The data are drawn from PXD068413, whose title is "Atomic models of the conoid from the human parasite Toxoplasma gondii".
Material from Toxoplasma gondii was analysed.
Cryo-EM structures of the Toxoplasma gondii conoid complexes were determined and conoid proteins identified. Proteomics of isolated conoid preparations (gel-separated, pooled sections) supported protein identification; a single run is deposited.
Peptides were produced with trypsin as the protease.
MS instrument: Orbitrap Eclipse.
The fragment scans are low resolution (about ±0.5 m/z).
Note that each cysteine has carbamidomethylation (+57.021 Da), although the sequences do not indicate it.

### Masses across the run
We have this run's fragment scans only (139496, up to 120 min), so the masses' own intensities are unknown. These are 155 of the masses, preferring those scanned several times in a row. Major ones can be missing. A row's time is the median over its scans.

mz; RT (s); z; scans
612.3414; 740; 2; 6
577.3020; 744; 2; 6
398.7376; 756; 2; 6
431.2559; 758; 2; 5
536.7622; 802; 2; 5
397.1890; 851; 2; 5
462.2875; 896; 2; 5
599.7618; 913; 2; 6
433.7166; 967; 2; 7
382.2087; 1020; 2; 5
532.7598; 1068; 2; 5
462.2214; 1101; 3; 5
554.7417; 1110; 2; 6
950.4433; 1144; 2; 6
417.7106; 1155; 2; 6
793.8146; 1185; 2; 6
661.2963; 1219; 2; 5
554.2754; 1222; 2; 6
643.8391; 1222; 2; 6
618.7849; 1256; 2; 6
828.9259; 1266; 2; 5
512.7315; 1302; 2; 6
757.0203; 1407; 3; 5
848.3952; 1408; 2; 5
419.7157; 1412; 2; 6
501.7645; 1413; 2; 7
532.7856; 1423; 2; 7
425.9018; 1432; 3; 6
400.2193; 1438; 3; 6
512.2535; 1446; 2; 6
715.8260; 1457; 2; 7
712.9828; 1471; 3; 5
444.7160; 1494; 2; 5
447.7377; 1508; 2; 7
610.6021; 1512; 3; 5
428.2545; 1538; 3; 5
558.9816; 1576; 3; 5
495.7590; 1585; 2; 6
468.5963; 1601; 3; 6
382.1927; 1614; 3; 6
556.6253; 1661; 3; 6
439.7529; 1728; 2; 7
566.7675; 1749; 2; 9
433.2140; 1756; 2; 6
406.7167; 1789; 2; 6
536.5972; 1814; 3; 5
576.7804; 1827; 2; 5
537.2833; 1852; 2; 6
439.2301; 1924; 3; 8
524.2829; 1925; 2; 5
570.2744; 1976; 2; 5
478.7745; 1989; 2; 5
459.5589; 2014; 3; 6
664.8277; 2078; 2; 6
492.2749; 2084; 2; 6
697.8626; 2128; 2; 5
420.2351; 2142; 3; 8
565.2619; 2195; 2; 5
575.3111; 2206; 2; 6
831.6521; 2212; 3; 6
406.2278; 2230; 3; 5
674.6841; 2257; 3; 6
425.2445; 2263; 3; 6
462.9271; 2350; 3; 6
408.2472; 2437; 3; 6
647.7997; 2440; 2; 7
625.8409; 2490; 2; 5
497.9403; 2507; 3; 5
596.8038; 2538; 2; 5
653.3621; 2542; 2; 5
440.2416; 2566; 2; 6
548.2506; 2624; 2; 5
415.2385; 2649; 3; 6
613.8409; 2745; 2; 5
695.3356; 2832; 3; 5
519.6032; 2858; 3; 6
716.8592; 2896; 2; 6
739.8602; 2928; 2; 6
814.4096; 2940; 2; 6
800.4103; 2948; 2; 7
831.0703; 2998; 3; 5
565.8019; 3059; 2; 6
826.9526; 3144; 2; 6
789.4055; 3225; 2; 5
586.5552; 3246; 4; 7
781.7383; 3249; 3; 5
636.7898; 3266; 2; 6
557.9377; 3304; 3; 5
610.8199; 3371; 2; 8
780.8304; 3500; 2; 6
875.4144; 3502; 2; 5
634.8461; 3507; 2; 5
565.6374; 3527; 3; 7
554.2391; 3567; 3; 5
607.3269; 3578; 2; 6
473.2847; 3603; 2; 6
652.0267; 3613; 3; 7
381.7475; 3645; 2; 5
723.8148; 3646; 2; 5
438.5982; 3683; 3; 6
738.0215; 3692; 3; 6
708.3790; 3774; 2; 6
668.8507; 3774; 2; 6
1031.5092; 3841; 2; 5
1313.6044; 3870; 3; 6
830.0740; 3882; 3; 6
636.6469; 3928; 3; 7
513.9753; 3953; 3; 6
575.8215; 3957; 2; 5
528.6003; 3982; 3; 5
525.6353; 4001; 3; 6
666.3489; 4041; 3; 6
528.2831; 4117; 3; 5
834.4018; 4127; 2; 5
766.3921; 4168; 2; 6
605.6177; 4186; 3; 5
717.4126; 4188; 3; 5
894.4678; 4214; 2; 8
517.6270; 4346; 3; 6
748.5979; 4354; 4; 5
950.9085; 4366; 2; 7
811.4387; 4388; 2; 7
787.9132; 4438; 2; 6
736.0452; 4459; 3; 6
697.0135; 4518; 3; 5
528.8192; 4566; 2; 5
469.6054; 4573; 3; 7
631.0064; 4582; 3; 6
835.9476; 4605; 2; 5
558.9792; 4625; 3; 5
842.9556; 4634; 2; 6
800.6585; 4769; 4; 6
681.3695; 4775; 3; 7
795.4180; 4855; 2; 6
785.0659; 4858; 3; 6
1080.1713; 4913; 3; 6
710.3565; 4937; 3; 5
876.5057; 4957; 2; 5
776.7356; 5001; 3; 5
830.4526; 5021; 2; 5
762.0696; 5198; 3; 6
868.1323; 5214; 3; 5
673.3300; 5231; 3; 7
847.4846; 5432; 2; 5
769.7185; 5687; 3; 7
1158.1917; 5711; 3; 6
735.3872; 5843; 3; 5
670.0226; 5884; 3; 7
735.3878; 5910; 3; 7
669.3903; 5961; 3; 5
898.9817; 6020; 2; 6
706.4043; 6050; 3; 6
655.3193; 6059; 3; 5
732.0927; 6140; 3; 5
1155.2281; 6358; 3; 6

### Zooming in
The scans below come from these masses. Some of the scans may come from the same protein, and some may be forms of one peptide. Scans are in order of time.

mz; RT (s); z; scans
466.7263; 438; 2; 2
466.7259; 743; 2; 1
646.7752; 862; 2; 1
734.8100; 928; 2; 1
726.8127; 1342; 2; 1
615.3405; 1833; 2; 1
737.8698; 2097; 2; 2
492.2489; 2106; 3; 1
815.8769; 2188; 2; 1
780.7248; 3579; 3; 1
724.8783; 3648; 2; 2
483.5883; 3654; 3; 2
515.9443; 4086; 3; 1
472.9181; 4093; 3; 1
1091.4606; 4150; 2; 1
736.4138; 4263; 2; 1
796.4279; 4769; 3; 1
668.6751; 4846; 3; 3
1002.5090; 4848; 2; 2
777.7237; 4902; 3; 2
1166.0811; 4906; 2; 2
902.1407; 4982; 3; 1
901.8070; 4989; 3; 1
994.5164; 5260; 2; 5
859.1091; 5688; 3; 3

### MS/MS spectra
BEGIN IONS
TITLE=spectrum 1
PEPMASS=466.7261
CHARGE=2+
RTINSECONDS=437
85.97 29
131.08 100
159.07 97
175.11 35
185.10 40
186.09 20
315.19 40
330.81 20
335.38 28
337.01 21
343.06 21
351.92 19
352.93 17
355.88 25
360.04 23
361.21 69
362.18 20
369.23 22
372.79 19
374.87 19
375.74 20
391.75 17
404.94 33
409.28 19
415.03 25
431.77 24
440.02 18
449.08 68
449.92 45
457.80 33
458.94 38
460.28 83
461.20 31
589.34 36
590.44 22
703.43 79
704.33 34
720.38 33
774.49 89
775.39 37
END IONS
Match: SAANEVADR [99%]
Peak annotations: y1 at 175.11, y3 at 361.21, y4 at 460.28, y5 at 589.34, y6 at 703.43, y7 at 774.49, b2 at 159.07, a2 at 131.08, parent-18^2 at 457.80, y3 M+1 at 362.18, y4 M+1 at 461.20, y6 M+1 at 704.33, y7 M+1 at 775.39

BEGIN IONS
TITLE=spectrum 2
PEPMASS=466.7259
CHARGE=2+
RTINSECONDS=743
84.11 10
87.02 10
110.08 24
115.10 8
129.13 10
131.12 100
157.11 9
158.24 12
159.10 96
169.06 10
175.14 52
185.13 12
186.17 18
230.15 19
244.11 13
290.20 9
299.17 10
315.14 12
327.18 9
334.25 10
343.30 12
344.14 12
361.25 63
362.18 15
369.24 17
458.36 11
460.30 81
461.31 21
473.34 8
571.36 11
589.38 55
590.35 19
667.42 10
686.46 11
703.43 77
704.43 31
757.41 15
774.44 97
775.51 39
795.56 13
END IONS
Same precursor as scan 1, but 5 min later. The peaks in common include that scan's b2, y1, y3, y4, y5, y6 and y7.
Match: SAANEVADR [99%]
Peak annotations: y1 at 175.14, y2 at 290.20, y3 at 361.25, y4 at 460.30, y5 at 589.38, y6 at 703.43, y7 at 774.44, b2 at 159.10, b3 at 230.15, b5 at 473.34, y1-18 at 157.11, y1-17 at 158.24, y5-18 at 571.36, y7-17 at 757.41, b4-17 at 327.18, a2 at 131.12, y3-18 or y6-18^2 at 343.30, y3 M+1 at 362.18, y4 M+1 at 461.31, y5 M+1 at 590.35, y6 M+1 at 704.43, y7 M+1 at 775.51

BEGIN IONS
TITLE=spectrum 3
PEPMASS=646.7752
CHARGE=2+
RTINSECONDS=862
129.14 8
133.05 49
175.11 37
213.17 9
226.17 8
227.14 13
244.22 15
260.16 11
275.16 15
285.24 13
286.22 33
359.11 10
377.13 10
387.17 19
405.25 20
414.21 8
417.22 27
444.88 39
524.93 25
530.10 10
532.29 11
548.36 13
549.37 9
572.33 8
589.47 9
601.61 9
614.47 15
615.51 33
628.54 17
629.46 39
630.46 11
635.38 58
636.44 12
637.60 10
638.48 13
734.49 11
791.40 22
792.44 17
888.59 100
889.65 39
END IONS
Match: EDCPGVSSADAGK [99%]
Peak annotations: y3 at 275.16, y6 at 548.36, y7 at 635.38, y8 at 734.49, y9 at 791.40, y10 at 888.59, y10^2 at 444.88, y11^2 at 524.93, b3 at 405.25, y1-18 at 129.14, b2-18 at 227.14, b3-18 at 387.17, a3 at 377.13, y7 M+1 at 636.44, y10 M+1 at 889.65

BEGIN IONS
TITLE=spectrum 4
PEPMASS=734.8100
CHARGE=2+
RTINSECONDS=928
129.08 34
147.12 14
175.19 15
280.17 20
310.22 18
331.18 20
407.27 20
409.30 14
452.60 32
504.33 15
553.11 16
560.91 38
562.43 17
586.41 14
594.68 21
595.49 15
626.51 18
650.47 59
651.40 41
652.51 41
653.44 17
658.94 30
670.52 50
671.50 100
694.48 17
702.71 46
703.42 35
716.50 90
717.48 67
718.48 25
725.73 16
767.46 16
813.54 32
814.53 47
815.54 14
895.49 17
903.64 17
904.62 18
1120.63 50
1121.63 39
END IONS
Match: GGSM(+15.99)PQQDAGDYAR [90%]
Peak annotations: y1 at 175.19, y3 at 409.30, y6 at 652.51, y7 at 767.46, y8 at 895.49, y10 at 1120.63, y10^2 at 560.91, b4-18 at 331.18, parent-18^2 at 725.73, y6 M+1 at 653.44, y10 M+1 at 1121.63

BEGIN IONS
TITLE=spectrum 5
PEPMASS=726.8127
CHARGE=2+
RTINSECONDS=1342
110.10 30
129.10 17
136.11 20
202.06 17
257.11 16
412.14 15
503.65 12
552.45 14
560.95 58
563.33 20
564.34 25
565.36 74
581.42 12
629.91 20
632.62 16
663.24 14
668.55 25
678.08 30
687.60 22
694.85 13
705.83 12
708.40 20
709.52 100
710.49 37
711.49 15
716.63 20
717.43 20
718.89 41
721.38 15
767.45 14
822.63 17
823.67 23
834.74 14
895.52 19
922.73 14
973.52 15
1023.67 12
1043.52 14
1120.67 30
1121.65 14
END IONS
Against scan 4, this peptide measures about 15.99 Da lighter. Recurring here: that scan's y7, y8, y10 and y10^2.
Match: GGSMPQQDAGDYAR [90%]
Peak annotations: y5 at 581.42, y7 at 767.45, y8 at 895.52, y9 at 1023.67, y10 at 1120.67, y10^2 at 560.95, b3 at 202.06, y5-18 at 563.33, y5-17 at 564.34, b5-18 at 412.14, imm. Y at 136.11, y10 M+1 at 1121.65

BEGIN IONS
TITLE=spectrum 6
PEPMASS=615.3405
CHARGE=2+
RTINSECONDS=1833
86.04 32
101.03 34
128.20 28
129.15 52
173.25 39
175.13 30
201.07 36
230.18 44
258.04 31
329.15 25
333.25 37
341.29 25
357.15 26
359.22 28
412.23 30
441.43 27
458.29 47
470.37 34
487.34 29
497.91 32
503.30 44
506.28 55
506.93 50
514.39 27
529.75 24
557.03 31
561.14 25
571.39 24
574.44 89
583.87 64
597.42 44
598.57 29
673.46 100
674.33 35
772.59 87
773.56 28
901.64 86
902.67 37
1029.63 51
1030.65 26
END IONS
Match: VTQEVVAAVGEK [99%]
Peak annotations: y3 at 333.25, y5 at 503.30, y6 at 574.44, y7 at 673.46, y8 at 772.59, y9 at 901.64, y10 at 1029.63, b2 at 201.07, b3 at 329.15, b4 at 458.29, y1-18 at 129.15, b4-17 at 441.43, a2 at 173.25, y7 M+1 at 674.33, y8 M+1 at 773.56, y9 M+1 at 902.67, y10 M+1 at 1030.65

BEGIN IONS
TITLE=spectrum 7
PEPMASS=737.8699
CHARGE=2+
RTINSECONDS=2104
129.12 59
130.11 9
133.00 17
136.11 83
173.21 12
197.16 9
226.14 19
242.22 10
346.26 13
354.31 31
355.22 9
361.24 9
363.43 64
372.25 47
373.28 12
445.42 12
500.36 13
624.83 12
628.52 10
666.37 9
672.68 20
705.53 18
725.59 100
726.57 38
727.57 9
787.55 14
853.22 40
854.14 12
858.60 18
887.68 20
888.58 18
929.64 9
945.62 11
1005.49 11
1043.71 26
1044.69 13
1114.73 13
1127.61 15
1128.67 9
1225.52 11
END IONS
Match: SLCAGGAAAEAAVAQK [90%]
Peak annotations: y3 at 346.26, y4 at 445.42, y8 at 787.55, y9 at 858.60, y10 at 929.64, y12 at 1043.71, y13 at 1114.73, b3 at 361.24, a2 at 173.21, y12 M+1 at 1044.69

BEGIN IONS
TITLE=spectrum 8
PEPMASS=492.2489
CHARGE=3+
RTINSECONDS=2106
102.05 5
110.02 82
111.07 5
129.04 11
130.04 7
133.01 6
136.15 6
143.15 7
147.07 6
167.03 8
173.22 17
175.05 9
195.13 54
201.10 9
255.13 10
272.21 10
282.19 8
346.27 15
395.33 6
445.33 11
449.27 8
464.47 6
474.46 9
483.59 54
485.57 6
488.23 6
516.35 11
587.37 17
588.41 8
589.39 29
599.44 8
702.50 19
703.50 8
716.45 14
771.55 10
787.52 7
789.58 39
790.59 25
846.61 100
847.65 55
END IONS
The same neutral mass as scan 7, at another charge and at about the same time. Recurring here: scan 7's y3, y4 and y8.
Match: SLCAGGAAAEAAVAQK [90%]
Peak annotations: y1 at 147.07, y3 at 346.27, y4 at 445.33, y5 at 516.35, y6 at 587.37, y7 at 716.45, y8 at 787.52, b2 at 201.10, a2 at 173.22, a7 at 589.39, y6 M+1 at 588.41

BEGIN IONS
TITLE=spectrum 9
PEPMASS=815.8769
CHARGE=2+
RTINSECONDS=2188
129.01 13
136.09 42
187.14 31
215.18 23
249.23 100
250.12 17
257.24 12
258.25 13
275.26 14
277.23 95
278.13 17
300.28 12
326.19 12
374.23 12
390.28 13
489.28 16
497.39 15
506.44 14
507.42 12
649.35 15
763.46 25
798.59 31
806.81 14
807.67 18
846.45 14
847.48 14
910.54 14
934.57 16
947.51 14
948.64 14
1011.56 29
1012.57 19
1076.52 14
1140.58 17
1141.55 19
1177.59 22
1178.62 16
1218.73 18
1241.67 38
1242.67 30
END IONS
Match: LYITETM(+15.99)NCDVQK [99%]
Peak annotations: y2 at 275.26, y3 at 374.23, y4 at 489.28, y5 at 649.35, y6 at 763.46, y7 at 910.54, y8 at 1011.56, y8^2 at 506.44, y9 at 1140.58, y10 at 1241.67, b2 at 277.23, b3 at 390.28, y2-18 at 257.24, y2-17 at 258.25, y8-18^2 at 497.39, a2 at 249.23, parent-18^2 at 806.81, imm. Y at 136.09, y8 M+1 at 1012.57, y10 M+1 at 1242.67

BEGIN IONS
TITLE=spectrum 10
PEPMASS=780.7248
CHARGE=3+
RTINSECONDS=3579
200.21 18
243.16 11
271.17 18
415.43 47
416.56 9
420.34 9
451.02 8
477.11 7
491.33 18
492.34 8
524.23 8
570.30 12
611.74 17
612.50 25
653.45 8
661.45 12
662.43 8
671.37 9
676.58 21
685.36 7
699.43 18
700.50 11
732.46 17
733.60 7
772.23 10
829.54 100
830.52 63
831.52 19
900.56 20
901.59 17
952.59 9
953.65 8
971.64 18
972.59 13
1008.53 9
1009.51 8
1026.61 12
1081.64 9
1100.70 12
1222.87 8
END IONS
Match: AGAAPTTEPETLTEAAPAAVAGSEK [99%]
Peak annotations: y4 at 420.34, y5 at 491.33, y7 at 661.45, y8 at 732.46, y9 at 829.54, y9^2 at 415.43, y10 at 900.56, y10^2 at 451.02, y11 at 971.64, y12 at 1100.70, b3 at 200.21, b4 at 271.17, b8 at 699.43, b11 at 1026.61, b14^2 at 685.36, b11-18 at 1008.53, b14-18^2 at 676.58, b7 or b12^2 at 570.30, y5 M+1 at 492.34, y8 M+1 at 733.60, y9 M+1 at 830.52, y11 M+1 at 972.59

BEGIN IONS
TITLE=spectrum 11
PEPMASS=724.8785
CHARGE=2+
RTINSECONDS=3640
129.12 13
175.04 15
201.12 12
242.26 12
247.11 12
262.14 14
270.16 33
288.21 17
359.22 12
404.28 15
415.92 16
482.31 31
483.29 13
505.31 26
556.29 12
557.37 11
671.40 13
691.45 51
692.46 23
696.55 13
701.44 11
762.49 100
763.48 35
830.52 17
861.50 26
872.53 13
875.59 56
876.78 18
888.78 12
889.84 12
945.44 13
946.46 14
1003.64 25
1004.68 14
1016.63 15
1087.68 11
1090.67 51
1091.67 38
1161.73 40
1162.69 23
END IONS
Match: SSIASQIAWTAASR [99%]
Peak annotations: y2 at 262.14, y4 at 404.28, y5 at 505.31, y6 at 691.45, y7 at 762.49, y8 at 875.59, y9 at 1003.64, y10 at 1090.67, y11 at 1161.73, b3 at 288.21, b4 at 359.22, b3-18 at 270.16, b6-18 at 556.29, b2 or y1 at 175.04, y6 M+1 at 692.46, y7 M+1 at 763.48, y8 M+1 at 876.78, y9 M+1 at 1004.68, y10 M+1 at 1091.67, y11 M+1 at 1162.69

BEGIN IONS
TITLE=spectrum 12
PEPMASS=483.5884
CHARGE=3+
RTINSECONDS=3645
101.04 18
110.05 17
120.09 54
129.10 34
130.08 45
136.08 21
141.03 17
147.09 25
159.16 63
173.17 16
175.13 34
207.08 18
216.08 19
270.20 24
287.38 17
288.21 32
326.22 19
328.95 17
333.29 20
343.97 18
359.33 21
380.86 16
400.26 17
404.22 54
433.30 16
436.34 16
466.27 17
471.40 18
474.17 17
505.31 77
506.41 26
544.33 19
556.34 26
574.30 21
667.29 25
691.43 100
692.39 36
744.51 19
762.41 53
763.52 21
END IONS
Same neutral mass as scan 11, in a different charge state and at about the same time. The peaks in common include scan 11's b3, b4, y4, y5, y6 and y7.
Match: SSIASQIAWTAASR [99%]
Peak annotations: y3 at 333.29, y4 at 404.22, y5 at 505.31, y6 at 691.43, y7 at 762.41, b3 at 288.21, b4 at 359.33, b6 at 574.30, b3-18 at 270.20, b6-18 at 556.34, a2 at 147.09, y1 or b2 at 175.13, imm. W at 159.16, y5 M+1 at 506.41, y6 M+1 at 692.39, y7 M+1 at 763.52

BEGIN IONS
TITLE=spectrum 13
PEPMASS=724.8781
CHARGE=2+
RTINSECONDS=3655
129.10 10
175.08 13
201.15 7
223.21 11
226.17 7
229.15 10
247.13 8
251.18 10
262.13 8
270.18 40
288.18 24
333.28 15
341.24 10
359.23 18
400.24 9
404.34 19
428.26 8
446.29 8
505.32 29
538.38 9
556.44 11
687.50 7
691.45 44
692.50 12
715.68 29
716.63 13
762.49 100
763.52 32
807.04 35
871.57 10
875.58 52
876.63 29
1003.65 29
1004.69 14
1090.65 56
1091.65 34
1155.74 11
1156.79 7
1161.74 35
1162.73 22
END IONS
Same precursor as scan 11 and at about the same time. Recurring here: scan 11's y4, y5, y6, y7, y8, y9, y10 and y11.
Match: SSIASQIAWTAASR [99%]
Peak annotations: y2 at 262.13, y3 at 333.28, y4 at 404.34, y5 at 505.32, y6 at 691.45, y7 at 762.49, y8 at 875.58, y9 at 1003.65, y10 at 1090.65, y11 at 1161.74, b3 at 288.18, b4 at 359.23, b5 at 446.29, b7 at 687.50, b3-18 at 270.18, b4-18 at 341.24, b5-18 at 428.26, b6-18 at 556.44, b2 or y1 at 175.08, y6 M+1 at 692.50, y7 M+1 at 763.52, y8 M+1 at 876.63, y9 M+1 at 1004.69, y10 M+1 at 1091.65, y11 M+1 at 1162.73

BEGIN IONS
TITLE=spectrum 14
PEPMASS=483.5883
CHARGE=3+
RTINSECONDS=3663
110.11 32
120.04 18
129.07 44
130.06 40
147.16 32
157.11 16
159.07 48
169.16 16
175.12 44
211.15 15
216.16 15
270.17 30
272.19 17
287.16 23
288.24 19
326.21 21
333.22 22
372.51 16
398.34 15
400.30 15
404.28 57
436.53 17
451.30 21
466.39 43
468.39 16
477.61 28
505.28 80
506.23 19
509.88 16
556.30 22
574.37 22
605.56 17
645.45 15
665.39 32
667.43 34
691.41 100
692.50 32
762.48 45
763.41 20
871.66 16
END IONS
Same precursor as scan 12 and at about the same time. Recurring here: scan 12's b6, y3, y4, y5, y6 and y7.
Match: SSIASQIAWTAASR [99%]
Peak annotations: y3 at 333.22, y4 at 404.28, y5 at 505.28, y6 at 691.41, y7 at 762.48, b6 at 574.37, b3-18 at 270.17, b6-18 at 556.30, a2 at 147.16, b2-18 or y1-18 at 157.11, b2 or y1 at 175.12, parent-18^3 at 477.61, imm. W at 159.07, y5 M+1 at 506.23, y6 M+1 at 692.50, y7 M+1 at 763.41

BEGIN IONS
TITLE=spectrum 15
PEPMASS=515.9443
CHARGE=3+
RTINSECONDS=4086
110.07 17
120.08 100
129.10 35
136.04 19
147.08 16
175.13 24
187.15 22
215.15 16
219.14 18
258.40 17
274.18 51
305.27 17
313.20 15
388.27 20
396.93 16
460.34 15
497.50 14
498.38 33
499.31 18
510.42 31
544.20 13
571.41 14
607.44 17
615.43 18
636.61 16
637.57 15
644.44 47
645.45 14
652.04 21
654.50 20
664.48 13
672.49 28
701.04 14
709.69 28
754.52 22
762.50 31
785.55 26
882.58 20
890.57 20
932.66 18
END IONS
Match: KN(+0.98)GLIHQFFADVR [95%]
Peak annotations: y1 at 175.13, y2 at 274.18, y4 at 460.34, y5 at 607.44, y6 at 754.52, y7 at 882.58, y11^2 at 652.04, y12^2 at 709.69, b6 at 664.48, b7^2 at 396.93, b9^2 at 544.20, imm. H at 110.07, imm. F at 120.08

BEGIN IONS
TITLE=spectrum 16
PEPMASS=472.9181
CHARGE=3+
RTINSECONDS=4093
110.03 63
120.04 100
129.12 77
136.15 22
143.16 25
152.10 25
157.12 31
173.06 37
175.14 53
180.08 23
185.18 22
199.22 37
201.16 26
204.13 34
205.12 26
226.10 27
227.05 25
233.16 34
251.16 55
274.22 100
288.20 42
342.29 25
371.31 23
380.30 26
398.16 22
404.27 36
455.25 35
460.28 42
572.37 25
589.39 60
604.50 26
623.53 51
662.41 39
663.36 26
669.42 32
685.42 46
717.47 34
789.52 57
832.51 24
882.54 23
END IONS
Compared with scan 15, this peptide measures about 129.08 Da lighter. Shared peaks include that scan's y1, y2, y4 and y7.
Match: NGLIHQFFADVR [99%]
Peak annotations: y1 at 175.14, y2 at 274.22, y4 at 460.28, y7 at 882.54, y10^2 at 623.53, b3^2 at 143.16, b4 at 398.16, b10^2 at 572.37, y1-18 at 157.12, y3-18 at 371.31, b4-18 at 380.30, imm. H at 110.03, imm. F at 120.04

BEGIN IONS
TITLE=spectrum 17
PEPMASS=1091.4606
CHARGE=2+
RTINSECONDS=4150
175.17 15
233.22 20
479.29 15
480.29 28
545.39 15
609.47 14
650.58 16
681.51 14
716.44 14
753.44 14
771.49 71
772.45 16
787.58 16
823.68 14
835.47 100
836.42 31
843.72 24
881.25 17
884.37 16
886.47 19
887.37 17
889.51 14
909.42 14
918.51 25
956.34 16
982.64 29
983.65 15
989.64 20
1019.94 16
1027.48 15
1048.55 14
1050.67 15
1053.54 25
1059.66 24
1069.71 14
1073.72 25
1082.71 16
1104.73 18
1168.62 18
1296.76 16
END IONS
Match: LFYDEAM(+15.99)QDAFPEEGTM(+15.99)R [90%]
Peak annotations: y1 at 175.17, y4 at 480.29, y5 at 609.47, y7 at 835.47, y8 at 982.64, y9 at 1053.54, y10 at 1168.62, y11 at 1296.76, b7 at 886.47, a2 at 233.22, parent-18^2 at 1082.71, y7 M+1 at 836.42, y8 M+1 at 983.65

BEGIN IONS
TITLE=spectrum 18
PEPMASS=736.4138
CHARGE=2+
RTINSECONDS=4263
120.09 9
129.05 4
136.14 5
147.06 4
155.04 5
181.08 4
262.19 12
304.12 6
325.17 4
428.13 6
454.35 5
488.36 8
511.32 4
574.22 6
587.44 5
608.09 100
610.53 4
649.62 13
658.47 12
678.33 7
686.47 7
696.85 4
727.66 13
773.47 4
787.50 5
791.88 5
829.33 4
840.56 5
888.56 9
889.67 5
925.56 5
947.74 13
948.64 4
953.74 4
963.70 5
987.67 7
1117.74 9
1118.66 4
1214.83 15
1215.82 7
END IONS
Match: VGTPGICTVVLIDK [99%]
Peak annotations: y1 at 147.06, y2 at 262.19, y4 at 488.36, y5 at 587.44, y6 at 686.47, y7 at 787.50, y8 at 947.74, y10 at 1117.74, y11 at 1214.83, y11^2 at 608.09, y12^2 at 658.47, y12-18^2 at 649.62, parent-18^2 at 727.66, y8 M+1 at 948.64, y10 M+1 at 1118.66, y11 M+1 at 1215.82

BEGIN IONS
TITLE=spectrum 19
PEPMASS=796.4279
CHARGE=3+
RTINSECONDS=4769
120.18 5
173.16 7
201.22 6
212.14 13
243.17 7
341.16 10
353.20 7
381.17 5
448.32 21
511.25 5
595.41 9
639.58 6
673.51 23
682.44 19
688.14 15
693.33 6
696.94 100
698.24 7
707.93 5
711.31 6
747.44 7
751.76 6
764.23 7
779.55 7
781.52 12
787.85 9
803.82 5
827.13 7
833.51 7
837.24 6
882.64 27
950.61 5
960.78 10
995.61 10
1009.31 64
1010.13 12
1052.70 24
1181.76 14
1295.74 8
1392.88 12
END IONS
Match: GGGAGAPPGIEALGSSLLAAPRPDAGK [90%]
Peak annotations: y9 at 882.64, y10 at 995.61, y17^2 at 827.13, y20^2 at 960.78, y21^2 at 1009.31, y21^3 at 673.51, b4 at 243.17, b17 at 1392.88, b6-18 at 353.20, b17-18^2 at 688.14, b17^2 or y22^3 at 696.94

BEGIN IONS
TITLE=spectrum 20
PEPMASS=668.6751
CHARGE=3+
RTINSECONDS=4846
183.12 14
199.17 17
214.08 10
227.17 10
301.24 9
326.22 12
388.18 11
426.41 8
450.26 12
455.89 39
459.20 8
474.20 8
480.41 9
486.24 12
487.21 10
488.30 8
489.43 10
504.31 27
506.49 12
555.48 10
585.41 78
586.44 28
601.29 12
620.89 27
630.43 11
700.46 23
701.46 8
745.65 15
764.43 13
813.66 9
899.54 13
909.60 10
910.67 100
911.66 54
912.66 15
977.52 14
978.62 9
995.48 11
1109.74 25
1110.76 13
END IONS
Match: QM(+15.99)EVPYSGSVPLDPSLLR [99%]
Peak annotations: y5 at 585.41, y6 at 700.46, y7 at 813.66, y8 at 910.67, y8^2 at 455.89, y12^2 at 620.89, b4 at 504.31, b5 at 601.29, b6 at 764.43, b7^2 at 426.41, b9 at 995.48, b3-17 at 388.18, b4-18 at 486.24, b9-18^2 at 489.43, y5 M+1 at 586.44, y6 M+1 at 701.46, y8 M+1 at 911.66

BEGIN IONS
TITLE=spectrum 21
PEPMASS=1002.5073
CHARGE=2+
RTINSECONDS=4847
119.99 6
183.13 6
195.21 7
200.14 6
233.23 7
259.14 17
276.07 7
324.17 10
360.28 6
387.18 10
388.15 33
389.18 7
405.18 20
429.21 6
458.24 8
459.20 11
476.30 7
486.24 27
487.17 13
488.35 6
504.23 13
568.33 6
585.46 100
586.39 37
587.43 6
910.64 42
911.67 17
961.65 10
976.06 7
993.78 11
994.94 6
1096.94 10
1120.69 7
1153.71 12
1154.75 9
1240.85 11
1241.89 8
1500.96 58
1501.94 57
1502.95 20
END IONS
Same neutral mass as scan 20, in a different charge state and at about the same time. The peaks in common include that scan's b4, y5 and y8.
Match: QM(+15.99)EVPYSGSVPLDPSLLR [99%]
Peak annotations: y5 at 585.46, y8 at 910.64, y10 at 1096.94, y11 at 1153.71, y12 at 1240.85, y14 at 1500.96, b2 at 276.07, b3 at 405.18, b4 at 504.23, b2-17 at 259.14, b3-18 at 387.18, b3-17 at 388.15, b4-18 at 486.24, a4 at 476.30, parent-18^2 at 993.78, b3-17 M+1 at 389.18, y5 M+1 at 586.39, y8 M+1 at 911.67, y11 M+1 at 1154.75, y12 M+1 at 1241.89, y14 M+1 at 1501.94

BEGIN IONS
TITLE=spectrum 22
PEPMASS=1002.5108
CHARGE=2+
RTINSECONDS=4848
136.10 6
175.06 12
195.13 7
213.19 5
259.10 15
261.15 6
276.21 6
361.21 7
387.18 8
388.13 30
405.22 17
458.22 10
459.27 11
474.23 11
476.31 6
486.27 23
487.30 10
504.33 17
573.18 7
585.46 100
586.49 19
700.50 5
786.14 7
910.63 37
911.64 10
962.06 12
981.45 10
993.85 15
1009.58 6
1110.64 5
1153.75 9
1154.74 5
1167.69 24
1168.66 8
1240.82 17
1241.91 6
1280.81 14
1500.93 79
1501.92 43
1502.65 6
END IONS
Same neutral mass as scan 20, in a different charge state and at about the same time. Shared peaks include that scan's b4, y5, y6 and y8.
Match: QM(+15.99)EVPYSGSVPLDPSLLR [99%]
Peak annotations: y1 at 175.06, y5 at 585.46, y6 at 700.50, y8 at 910.63, y9 at 1009.58, y11 at 1153.75, y12 at 1240.82, y14 at 1500.93, b2 at 276.21, b3 at 405.22, b4 at 504.33, b2-17 at 259.10, b3-18 at 387.18, b3-17 at 388.13, b4-18 at 486.27, a4 at 476.31, parent-18^2 at 993.85, imm. Y at 136.10, y5 M+1 at 586.49, y8 M+1 at 911.64, y11 M+1 at 1154.74, y12 M+1 at 1241.91, y14 M+1 at 1501.92

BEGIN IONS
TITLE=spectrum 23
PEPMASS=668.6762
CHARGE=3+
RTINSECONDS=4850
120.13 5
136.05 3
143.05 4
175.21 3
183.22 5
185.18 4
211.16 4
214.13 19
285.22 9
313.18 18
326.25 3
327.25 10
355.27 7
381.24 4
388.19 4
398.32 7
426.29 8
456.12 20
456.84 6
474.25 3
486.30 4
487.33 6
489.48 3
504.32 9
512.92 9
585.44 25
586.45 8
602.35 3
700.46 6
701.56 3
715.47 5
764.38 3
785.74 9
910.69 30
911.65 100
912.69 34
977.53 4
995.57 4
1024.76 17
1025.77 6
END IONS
Same neutral mass as scan 22, at another charge and at about the same time. Recurring here: scan 22's b4, y1, y5, y6 and y8.
Match: QM(+15.99)EVPYSGSVPLDPSLLR [90%]
Peak annotations: y1 at 175.21, y5 at 585.44, y6 at 700.46, y8 at 910.69, y8^2 at 456.12, b4 at 504.32, b6 at 764.38, b7^2 at 426.29, b9 at 995.57, b3-17 at 388.19, b4-18 at 486.30, b4-17 at 487.33, b9-18 at 977.53, b9-18^2 at 489.48, imm. Y at 136.05, y5 M+1 at 586.45

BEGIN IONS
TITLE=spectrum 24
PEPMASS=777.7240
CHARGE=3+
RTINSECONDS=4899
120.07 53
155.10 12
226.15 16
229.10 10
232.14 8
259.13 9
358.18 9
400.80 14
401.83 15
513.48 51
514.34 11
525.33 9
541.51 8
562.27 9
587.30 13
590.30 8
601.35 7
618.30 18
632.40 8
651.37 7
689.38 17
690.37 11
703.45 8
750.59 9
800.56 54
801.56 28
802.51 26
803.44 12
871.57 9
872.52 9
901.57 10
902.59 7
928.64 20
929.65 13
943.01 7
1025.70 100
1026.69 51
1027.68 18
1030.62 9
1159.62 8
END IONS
Match: ACETGVALVEEFPGAPASVAVEK [99%]
Peak annotations: y6 at 632.40, y7 at 703.45, y8 at 800.56, y8^2 at 400.80, y9 at 871.57, y10 at 928.64, y11 at 1025.70, y11^2 at 513.48, y12^2 at 587.30, y13^2 at 651.37, b2 at 232.14, b6 at 618.30, b7 at 689.38, b8^2 at 401.83, b9 at 901.57, b10 at 1030.62, b11 at 1159.62, b6-17 at 601.35, a6 at 590.30, imm. F at 120.07, y8 M+1 at 801.56, y10 M+1 at 929.65, y11 M+1 at 1026.69

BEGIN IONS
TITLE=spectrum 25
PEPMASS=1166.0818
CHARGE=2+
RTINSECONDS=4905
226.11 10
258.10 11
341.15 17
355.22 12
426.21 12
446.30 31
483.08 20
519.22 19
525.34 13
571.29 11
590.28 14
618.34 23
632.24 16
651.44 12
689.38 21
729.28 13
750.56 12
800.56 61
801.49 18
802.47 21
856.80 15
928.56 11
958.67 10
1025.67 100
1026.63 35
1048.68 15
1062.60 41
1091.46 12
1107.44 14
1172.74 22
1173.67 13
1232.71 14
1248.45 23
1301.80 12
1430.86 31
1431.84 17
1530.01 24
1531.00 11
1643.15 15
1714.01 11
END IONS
Same neutral mass as scan 24, at another charge and at about the same time. The peaks in common include that scan's b6, b7, y8, y10, y11 and y13^2.
Match: ACETGVALVEEFPGAPASVAVEK [99%]
Peak annotations: y4 at 446.30, y8 at 800.56, y10 at 928.56, y11 at 1025.67, y12 at 1172.74, y13 at 1301.80, y13^2 at 651.44, y14 at 1430.86, y15 at 1530.01, y16 at 1643.15, y17 at 1714.01, b5 at 519.22, b6 at 618.34, b7 at 689.38, b8 at 802.47, a6 at 590.28, y8 M+1 at 801.49, y11 M+1 at 1026.63, y12 M+1 at 1173.67, y14 M+1 at 1431.84, y15 M+1 at 1531.00

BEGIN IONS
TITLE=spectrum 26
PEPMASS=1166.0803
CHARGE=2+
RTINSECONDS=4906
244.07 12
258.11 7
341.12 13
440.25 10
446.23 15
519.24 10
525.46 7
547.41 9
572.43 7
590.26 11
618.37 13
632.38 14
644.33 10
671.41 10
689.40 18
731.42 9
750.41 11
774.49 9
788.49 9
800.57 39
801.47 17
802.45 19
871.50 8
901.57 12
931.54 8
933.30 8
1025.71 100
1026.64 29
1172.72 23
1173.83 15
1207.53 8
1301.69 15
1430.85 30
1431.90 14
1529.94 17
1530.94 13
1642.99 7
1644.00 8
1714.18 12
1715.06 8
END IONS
The same precursor as scan 25 and at about the same time. The peaks in common include that scan's y8, y11, y12, y13, y14, y15, y16 and y17.
Match: ACETGVALVEEFPGAPASVAVEK [99%]
Peak annotations: y4 at 446.23, y6 at 632.38, y8 at 800.57, y9 at 871.50, y11 at 1025.71, y12 at 1172.72, y13 at 1301.69, y14 at 1430.85, y15 at 1529.94, y16 at 1642.99, y17 at 1714.18, b5 at 519.24, b6 at 618.37, b7 at 689.40, b8 at 802.45, b9 at 901.57, y2-18 at 258.11, b7-18 at 671.41, a8 at 774.49, y8 M+1 at 801.47, y11 M+1 at 1026.64, y12 M+1 at 1173.83, y14 M+1 at 1431.90, y15 M+1 at 1530.94, y16 M+1 at 1644.00, y17 M+1 at 1715.06

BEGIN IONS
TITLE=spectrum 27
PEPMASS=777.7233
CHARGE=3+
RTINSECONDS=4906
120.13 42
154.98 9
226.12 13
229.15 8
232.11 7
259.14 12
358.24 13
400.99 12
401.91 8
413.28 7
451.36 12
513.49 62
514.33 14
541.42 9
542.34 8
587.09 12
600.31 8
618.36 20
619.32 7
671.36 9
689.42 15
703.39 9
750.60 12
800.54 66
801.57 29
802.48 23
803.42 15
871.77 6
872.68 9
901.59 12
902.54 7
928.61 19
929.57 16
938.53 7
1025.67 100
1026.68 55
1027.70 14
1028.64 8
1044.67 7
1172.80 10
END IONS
Same neutral mass as scan 25, in a different charge state and at about the same time. The peaks in common include that scan's b6, b7, y8, y10, y11 and y12.
Match: ACETGVALVEEFPGAPASVAVEK [99%]
Peak annotations: y7 at 703.39, y8 at 800.54, y8^2 at 400.99, y9 at 871.77, y10 at 928.61, y11 at 1025.67, y11^2 at 513.49, y12 at 1172.80, y12^2 at 587.09, b2 at 232.11, b6 at 618.36, b7 at 689.42, b9 at 901.59, b9^2 at 451.36, y2-17 at 259.14, y3-17 at 358.24, b6-18 at 600.31, b7-18 at 671.36, imm. F at 120.13, b6 M+1 at 619.32, y8 M+1 at 801.57, b9 M+1 at 902.54, y11 M+1 at 1026.68

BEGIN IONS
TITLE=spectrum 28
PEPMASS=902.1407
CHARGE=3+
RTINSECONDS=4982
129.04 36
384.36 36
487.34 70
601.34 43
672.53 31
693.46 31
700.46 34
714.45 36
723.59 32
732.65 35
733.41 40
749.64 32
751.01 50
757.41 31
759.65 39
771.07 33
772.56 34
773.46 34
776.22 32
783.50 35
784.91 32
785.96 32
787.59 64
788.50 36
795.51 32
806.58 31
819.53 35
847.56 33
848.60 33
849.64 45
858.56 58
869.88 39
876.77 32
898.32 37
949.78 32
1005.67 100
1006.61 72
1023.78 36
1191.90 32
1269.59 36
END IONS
Match: KVGVPVLGVVENM(+15.99)SSSVFASVNPDGAK with an M+1 precursor [90%]
Peak annotations: y5 at 487.34, y6 at 601.34, y7 at 700.46, y8 at 787.59, y9 at 858.56, y10 at 1005.67, b4 at 384.36, b7 at 693.46, b9 at 849.64, b12 at 1191.90, y8 M+1 at 788.50, y10 M+1 at 1006.61

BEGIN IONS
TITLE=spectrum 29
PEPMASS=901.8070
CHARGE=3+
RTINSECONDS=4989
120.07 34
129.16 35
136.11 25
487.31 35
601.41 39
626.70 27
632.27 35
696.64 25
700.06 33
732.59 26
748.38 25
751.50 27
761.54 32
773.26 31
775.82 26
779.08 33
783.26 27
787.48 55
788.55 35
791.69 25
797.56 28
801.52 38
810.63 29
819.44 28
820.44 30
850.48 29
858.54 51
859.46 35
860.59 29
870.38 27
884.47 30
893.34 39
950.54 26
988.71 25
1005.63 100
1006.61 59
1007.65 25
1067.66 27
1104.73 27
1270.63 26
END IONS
Match: KVGVPVLGVVENM(+15.99)SSSVFASVNPDGAK [90%]
Peak annotations: y5 at 487.31, y6 at 601.41, y8 at 787.48, y9 at 858.54, y10 at 1005.63, y11 at 1104.73, y1-18 at 129.16, b8-18 at 732.59, b16-18^2 at 791.69, b26-18^2 or b26-17^2 at 1270.63, imm. F at 120.07, y8 M+1 at 788.55, y9 M+1 at 859.46, y10 M+1 at 1006.61

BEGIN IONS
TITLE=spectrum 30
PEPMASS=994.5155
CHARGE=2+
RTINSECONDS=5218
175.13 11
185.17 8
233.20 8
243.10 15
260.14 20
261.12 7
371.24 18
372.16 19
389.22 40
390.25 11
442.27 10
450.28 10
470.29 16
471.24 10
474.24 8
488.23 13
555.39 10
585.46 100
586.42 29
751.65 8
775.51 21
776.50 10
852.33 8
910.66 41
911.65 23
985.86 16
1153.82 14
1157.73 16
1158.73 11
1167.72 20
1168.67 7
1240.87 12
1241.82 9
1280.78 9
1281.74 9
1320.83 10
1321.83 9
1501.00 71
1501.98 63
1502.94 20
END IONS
Against scan 21, this peptide measures about 15.98 Da lighter. Shared peaks include scan 21's y8, y11, y12 and y14. Shifted by that mass: that scan's b2 to 260.14, b3 to 389.22, b4 to 488.23.
Match: QMEVPYSGSVPLDPSLLR [99%]
Peak annotations: y1 at 175.13, y8 at 910.66, y11 at 1153.82, y12 at 1240.87, y14 at 1501.00, b2 at 260.14, b3 at 389.22, b4 at 488.23, b2-17 at 243.10, b3-18 at 371.24, b3-17 at 372.16, b4-18 at 470.29, b11-18 at 1157.73, y5 or b5 at 585.46, parent-18^2 at 985.86, b3 M+1 at 390.25, y8 M+1 at 911.65, b11-18 M+1 at 1158.73, y12 M+1 at 1241.82, y14 M+1 at 1501.98

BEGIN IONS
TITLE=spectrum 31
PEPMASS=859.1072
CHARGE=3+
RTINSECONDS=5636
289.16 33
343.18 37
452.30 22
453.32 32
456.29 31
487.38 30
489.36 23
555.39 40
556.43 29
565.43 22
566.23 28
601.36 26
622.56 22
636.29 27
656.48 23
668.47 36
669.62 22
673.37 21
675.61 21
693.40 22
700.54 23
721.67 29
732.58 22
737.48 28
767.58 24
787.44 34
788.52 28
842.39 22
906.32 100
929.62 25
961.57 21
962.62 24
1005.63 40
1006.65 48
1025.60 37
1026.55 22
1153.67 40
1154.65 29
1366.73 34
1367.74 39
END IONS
Relative to scan 29, this peptide measures about 128.10 Da lighter. Recurring here: that scan's y5, y6, y8 and y10.
Match: VGVPVLGVVENM(+15.99)SSSVFASVNPDGAK [90%]
Peak annotations: y5 at 487.38, y6 at 601.36, y7 at 700.54, y8 at 787.44, y10 at 1005.63, b5 at 452.30, b6 at 565.43, b7 at 622.56, b8 at 721.67, b19-18^2 at 929.62

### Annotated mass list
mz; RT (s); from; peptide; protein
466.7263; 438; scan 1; SAANEVADR; Cytosolic Fe-S cluster assembly factor NUBP1 homolog (A0A125YQ56)
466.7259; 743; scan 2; SAANEVADR; Cytosolic Fe-S cluster assembly factor NUBP1 homolog (A0A125YQ56)
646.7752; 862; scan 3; EDCPGVSSADAGK; Cytosolic Fe-S cluster assembly factor NUBP1 homolog (A0A125YQ56)
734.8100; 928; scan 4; GGSM(+15.99)PQQDAGDYAR; Myosin light chain 2, putative (S8FBF7)
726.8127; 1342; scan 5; GGSMPQQDAGDYAR; Myosin light chain 2, putative (S8FBF7)
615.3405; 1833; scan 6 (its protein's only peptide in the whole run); VTQEVVAAVGEK; Palmitoyltransferase (A0A125YG22) (rests on one peptide)
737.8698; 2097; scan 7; SLCAGGAAAEAAVAQK; Cytosolic Fe-S cluster assembly factor NUBP1 homolog (A0A125YQ56)
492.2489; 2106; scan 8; SLCAGGAAAEAAVAQK; Cytosolic Fe-S cluster assembly factor NUBP1 homolog (A0A125YQ56)
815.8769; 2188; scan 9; LYITETM(+15.99)NCDVQK; Myosin light chain 2, putative (S8FBF7)
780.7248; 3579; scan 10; AGAAPTTEPETLTEAAPAAVAGSEK; Myosin light chain 2, putative (S8FBF7)
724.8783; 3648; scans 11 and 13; SSIASQIAWTAASR; Cytosolic Fe-S cluster assembly factor NUBP1 homolog (A0A125YQ56)
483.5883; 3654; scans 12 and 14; SSIASQIAWTAASR; Cytosolic Fe-S cluster assembly factor NUBP1 homolog (A0A125YQ56)
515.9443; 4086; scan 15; KN(+0.98)GLIHQFFADVR; Cytosolic Fe-S cluster assembly factor NUBP1 homolog (A0A125YQ56)
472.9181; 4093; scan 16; NGLIHQFFADVR; Cytosolic Fe-S cluster assembly factor NUBP1 homolog (A0A125YQ56)
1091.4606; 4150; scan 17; LFYDEAM(+15.99)QDAFPEEGTM(+15.99)R; Myosin light chain 2, putative (S8FBF7)
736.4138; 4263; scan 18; VGTPGICTVVLIDK; Myosin light chain 2, putative (S8FBF7)
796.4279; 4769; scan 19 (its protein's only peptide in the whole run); GGGAGAPPGIEALGSSLLAAPRPDAGK; GRAM domain-containing protein (S8GCE2) (rests on one peptide)
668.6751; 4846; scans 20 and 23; QM(+15.99)EVPYSGSVPLDPSLLR; Cytosolic Fe-S cluster assembly factor NUBP1 homolog (A0A125YQ56)
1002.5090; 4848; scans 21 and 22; QM(+15.99)EVPYSGSVPLDPSLLR; Cytosolic Fe-S cluster assembly factor NUBP1 homolog (A0A125YQ56)
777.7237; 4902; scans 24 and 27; ACETGVALVEEFPGAPASVAVEK; Cytosolic Fe-S cluster assembly factor NUBP1 homolog (A0A125YQ56)
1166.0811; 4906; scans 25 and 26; ACETGVALVEEFPGAPASVAVEK; Cytosolic Fe-S cluster assembly factor NUBP1 homolog (A0A125YQ56)
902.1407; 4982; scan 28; KVGVPVLGVVENM(+15.99)SSSVFASVNPDGAK with an M+1 precursor; Cytosolic Fe-S cluster assembly factor NUBP1 homolog (A0A125YQ56)
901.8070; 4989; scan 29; KVGVPVLGVVENM(+15.99)SSSVFASVNPDGAK; Cytosolic Fe-S cluster assembly factor NUBP1 homolog (A0A125YQ56)
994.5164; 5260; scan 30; QMEVPYSGSVPLDPSLLR; Cytosolic Fe-S cluster assembly factor NUBP1 homolog (A0A125YQ56)
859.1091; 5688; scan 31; VGVPVLGVVENM(+15.99)SSSVFASVNPDGAK; Cytosolic Fe-S cluster assembly factor NUBP1 homolog (A0A125YQ56)

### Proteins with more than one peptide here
- Scans 1, 2, 3, 7, 8, 11, 12, 13, 14, 15, 16, 20, 21, 22, 23, 24, 25, 26, 27, 28, 29, 30 and 31: 10 peptides of Cytosolic Fe-S cluster assembly factor NUBP1 homolog (TGME49_280730, A0A125YQ56). These scans cover residues 110-122, 133-157, 177-190, 256-268, 322-348 and 353-393 of its 415 residues.
- Scans 4, 5, 9, 10, 17 and 18: 5 peptides of Myosin light chain 2, putative (TGME49_297470, S8FBF7). These scans cover residues 11-24, 145-157, 162-179, 212-236 and 249-262 of its 367 residues.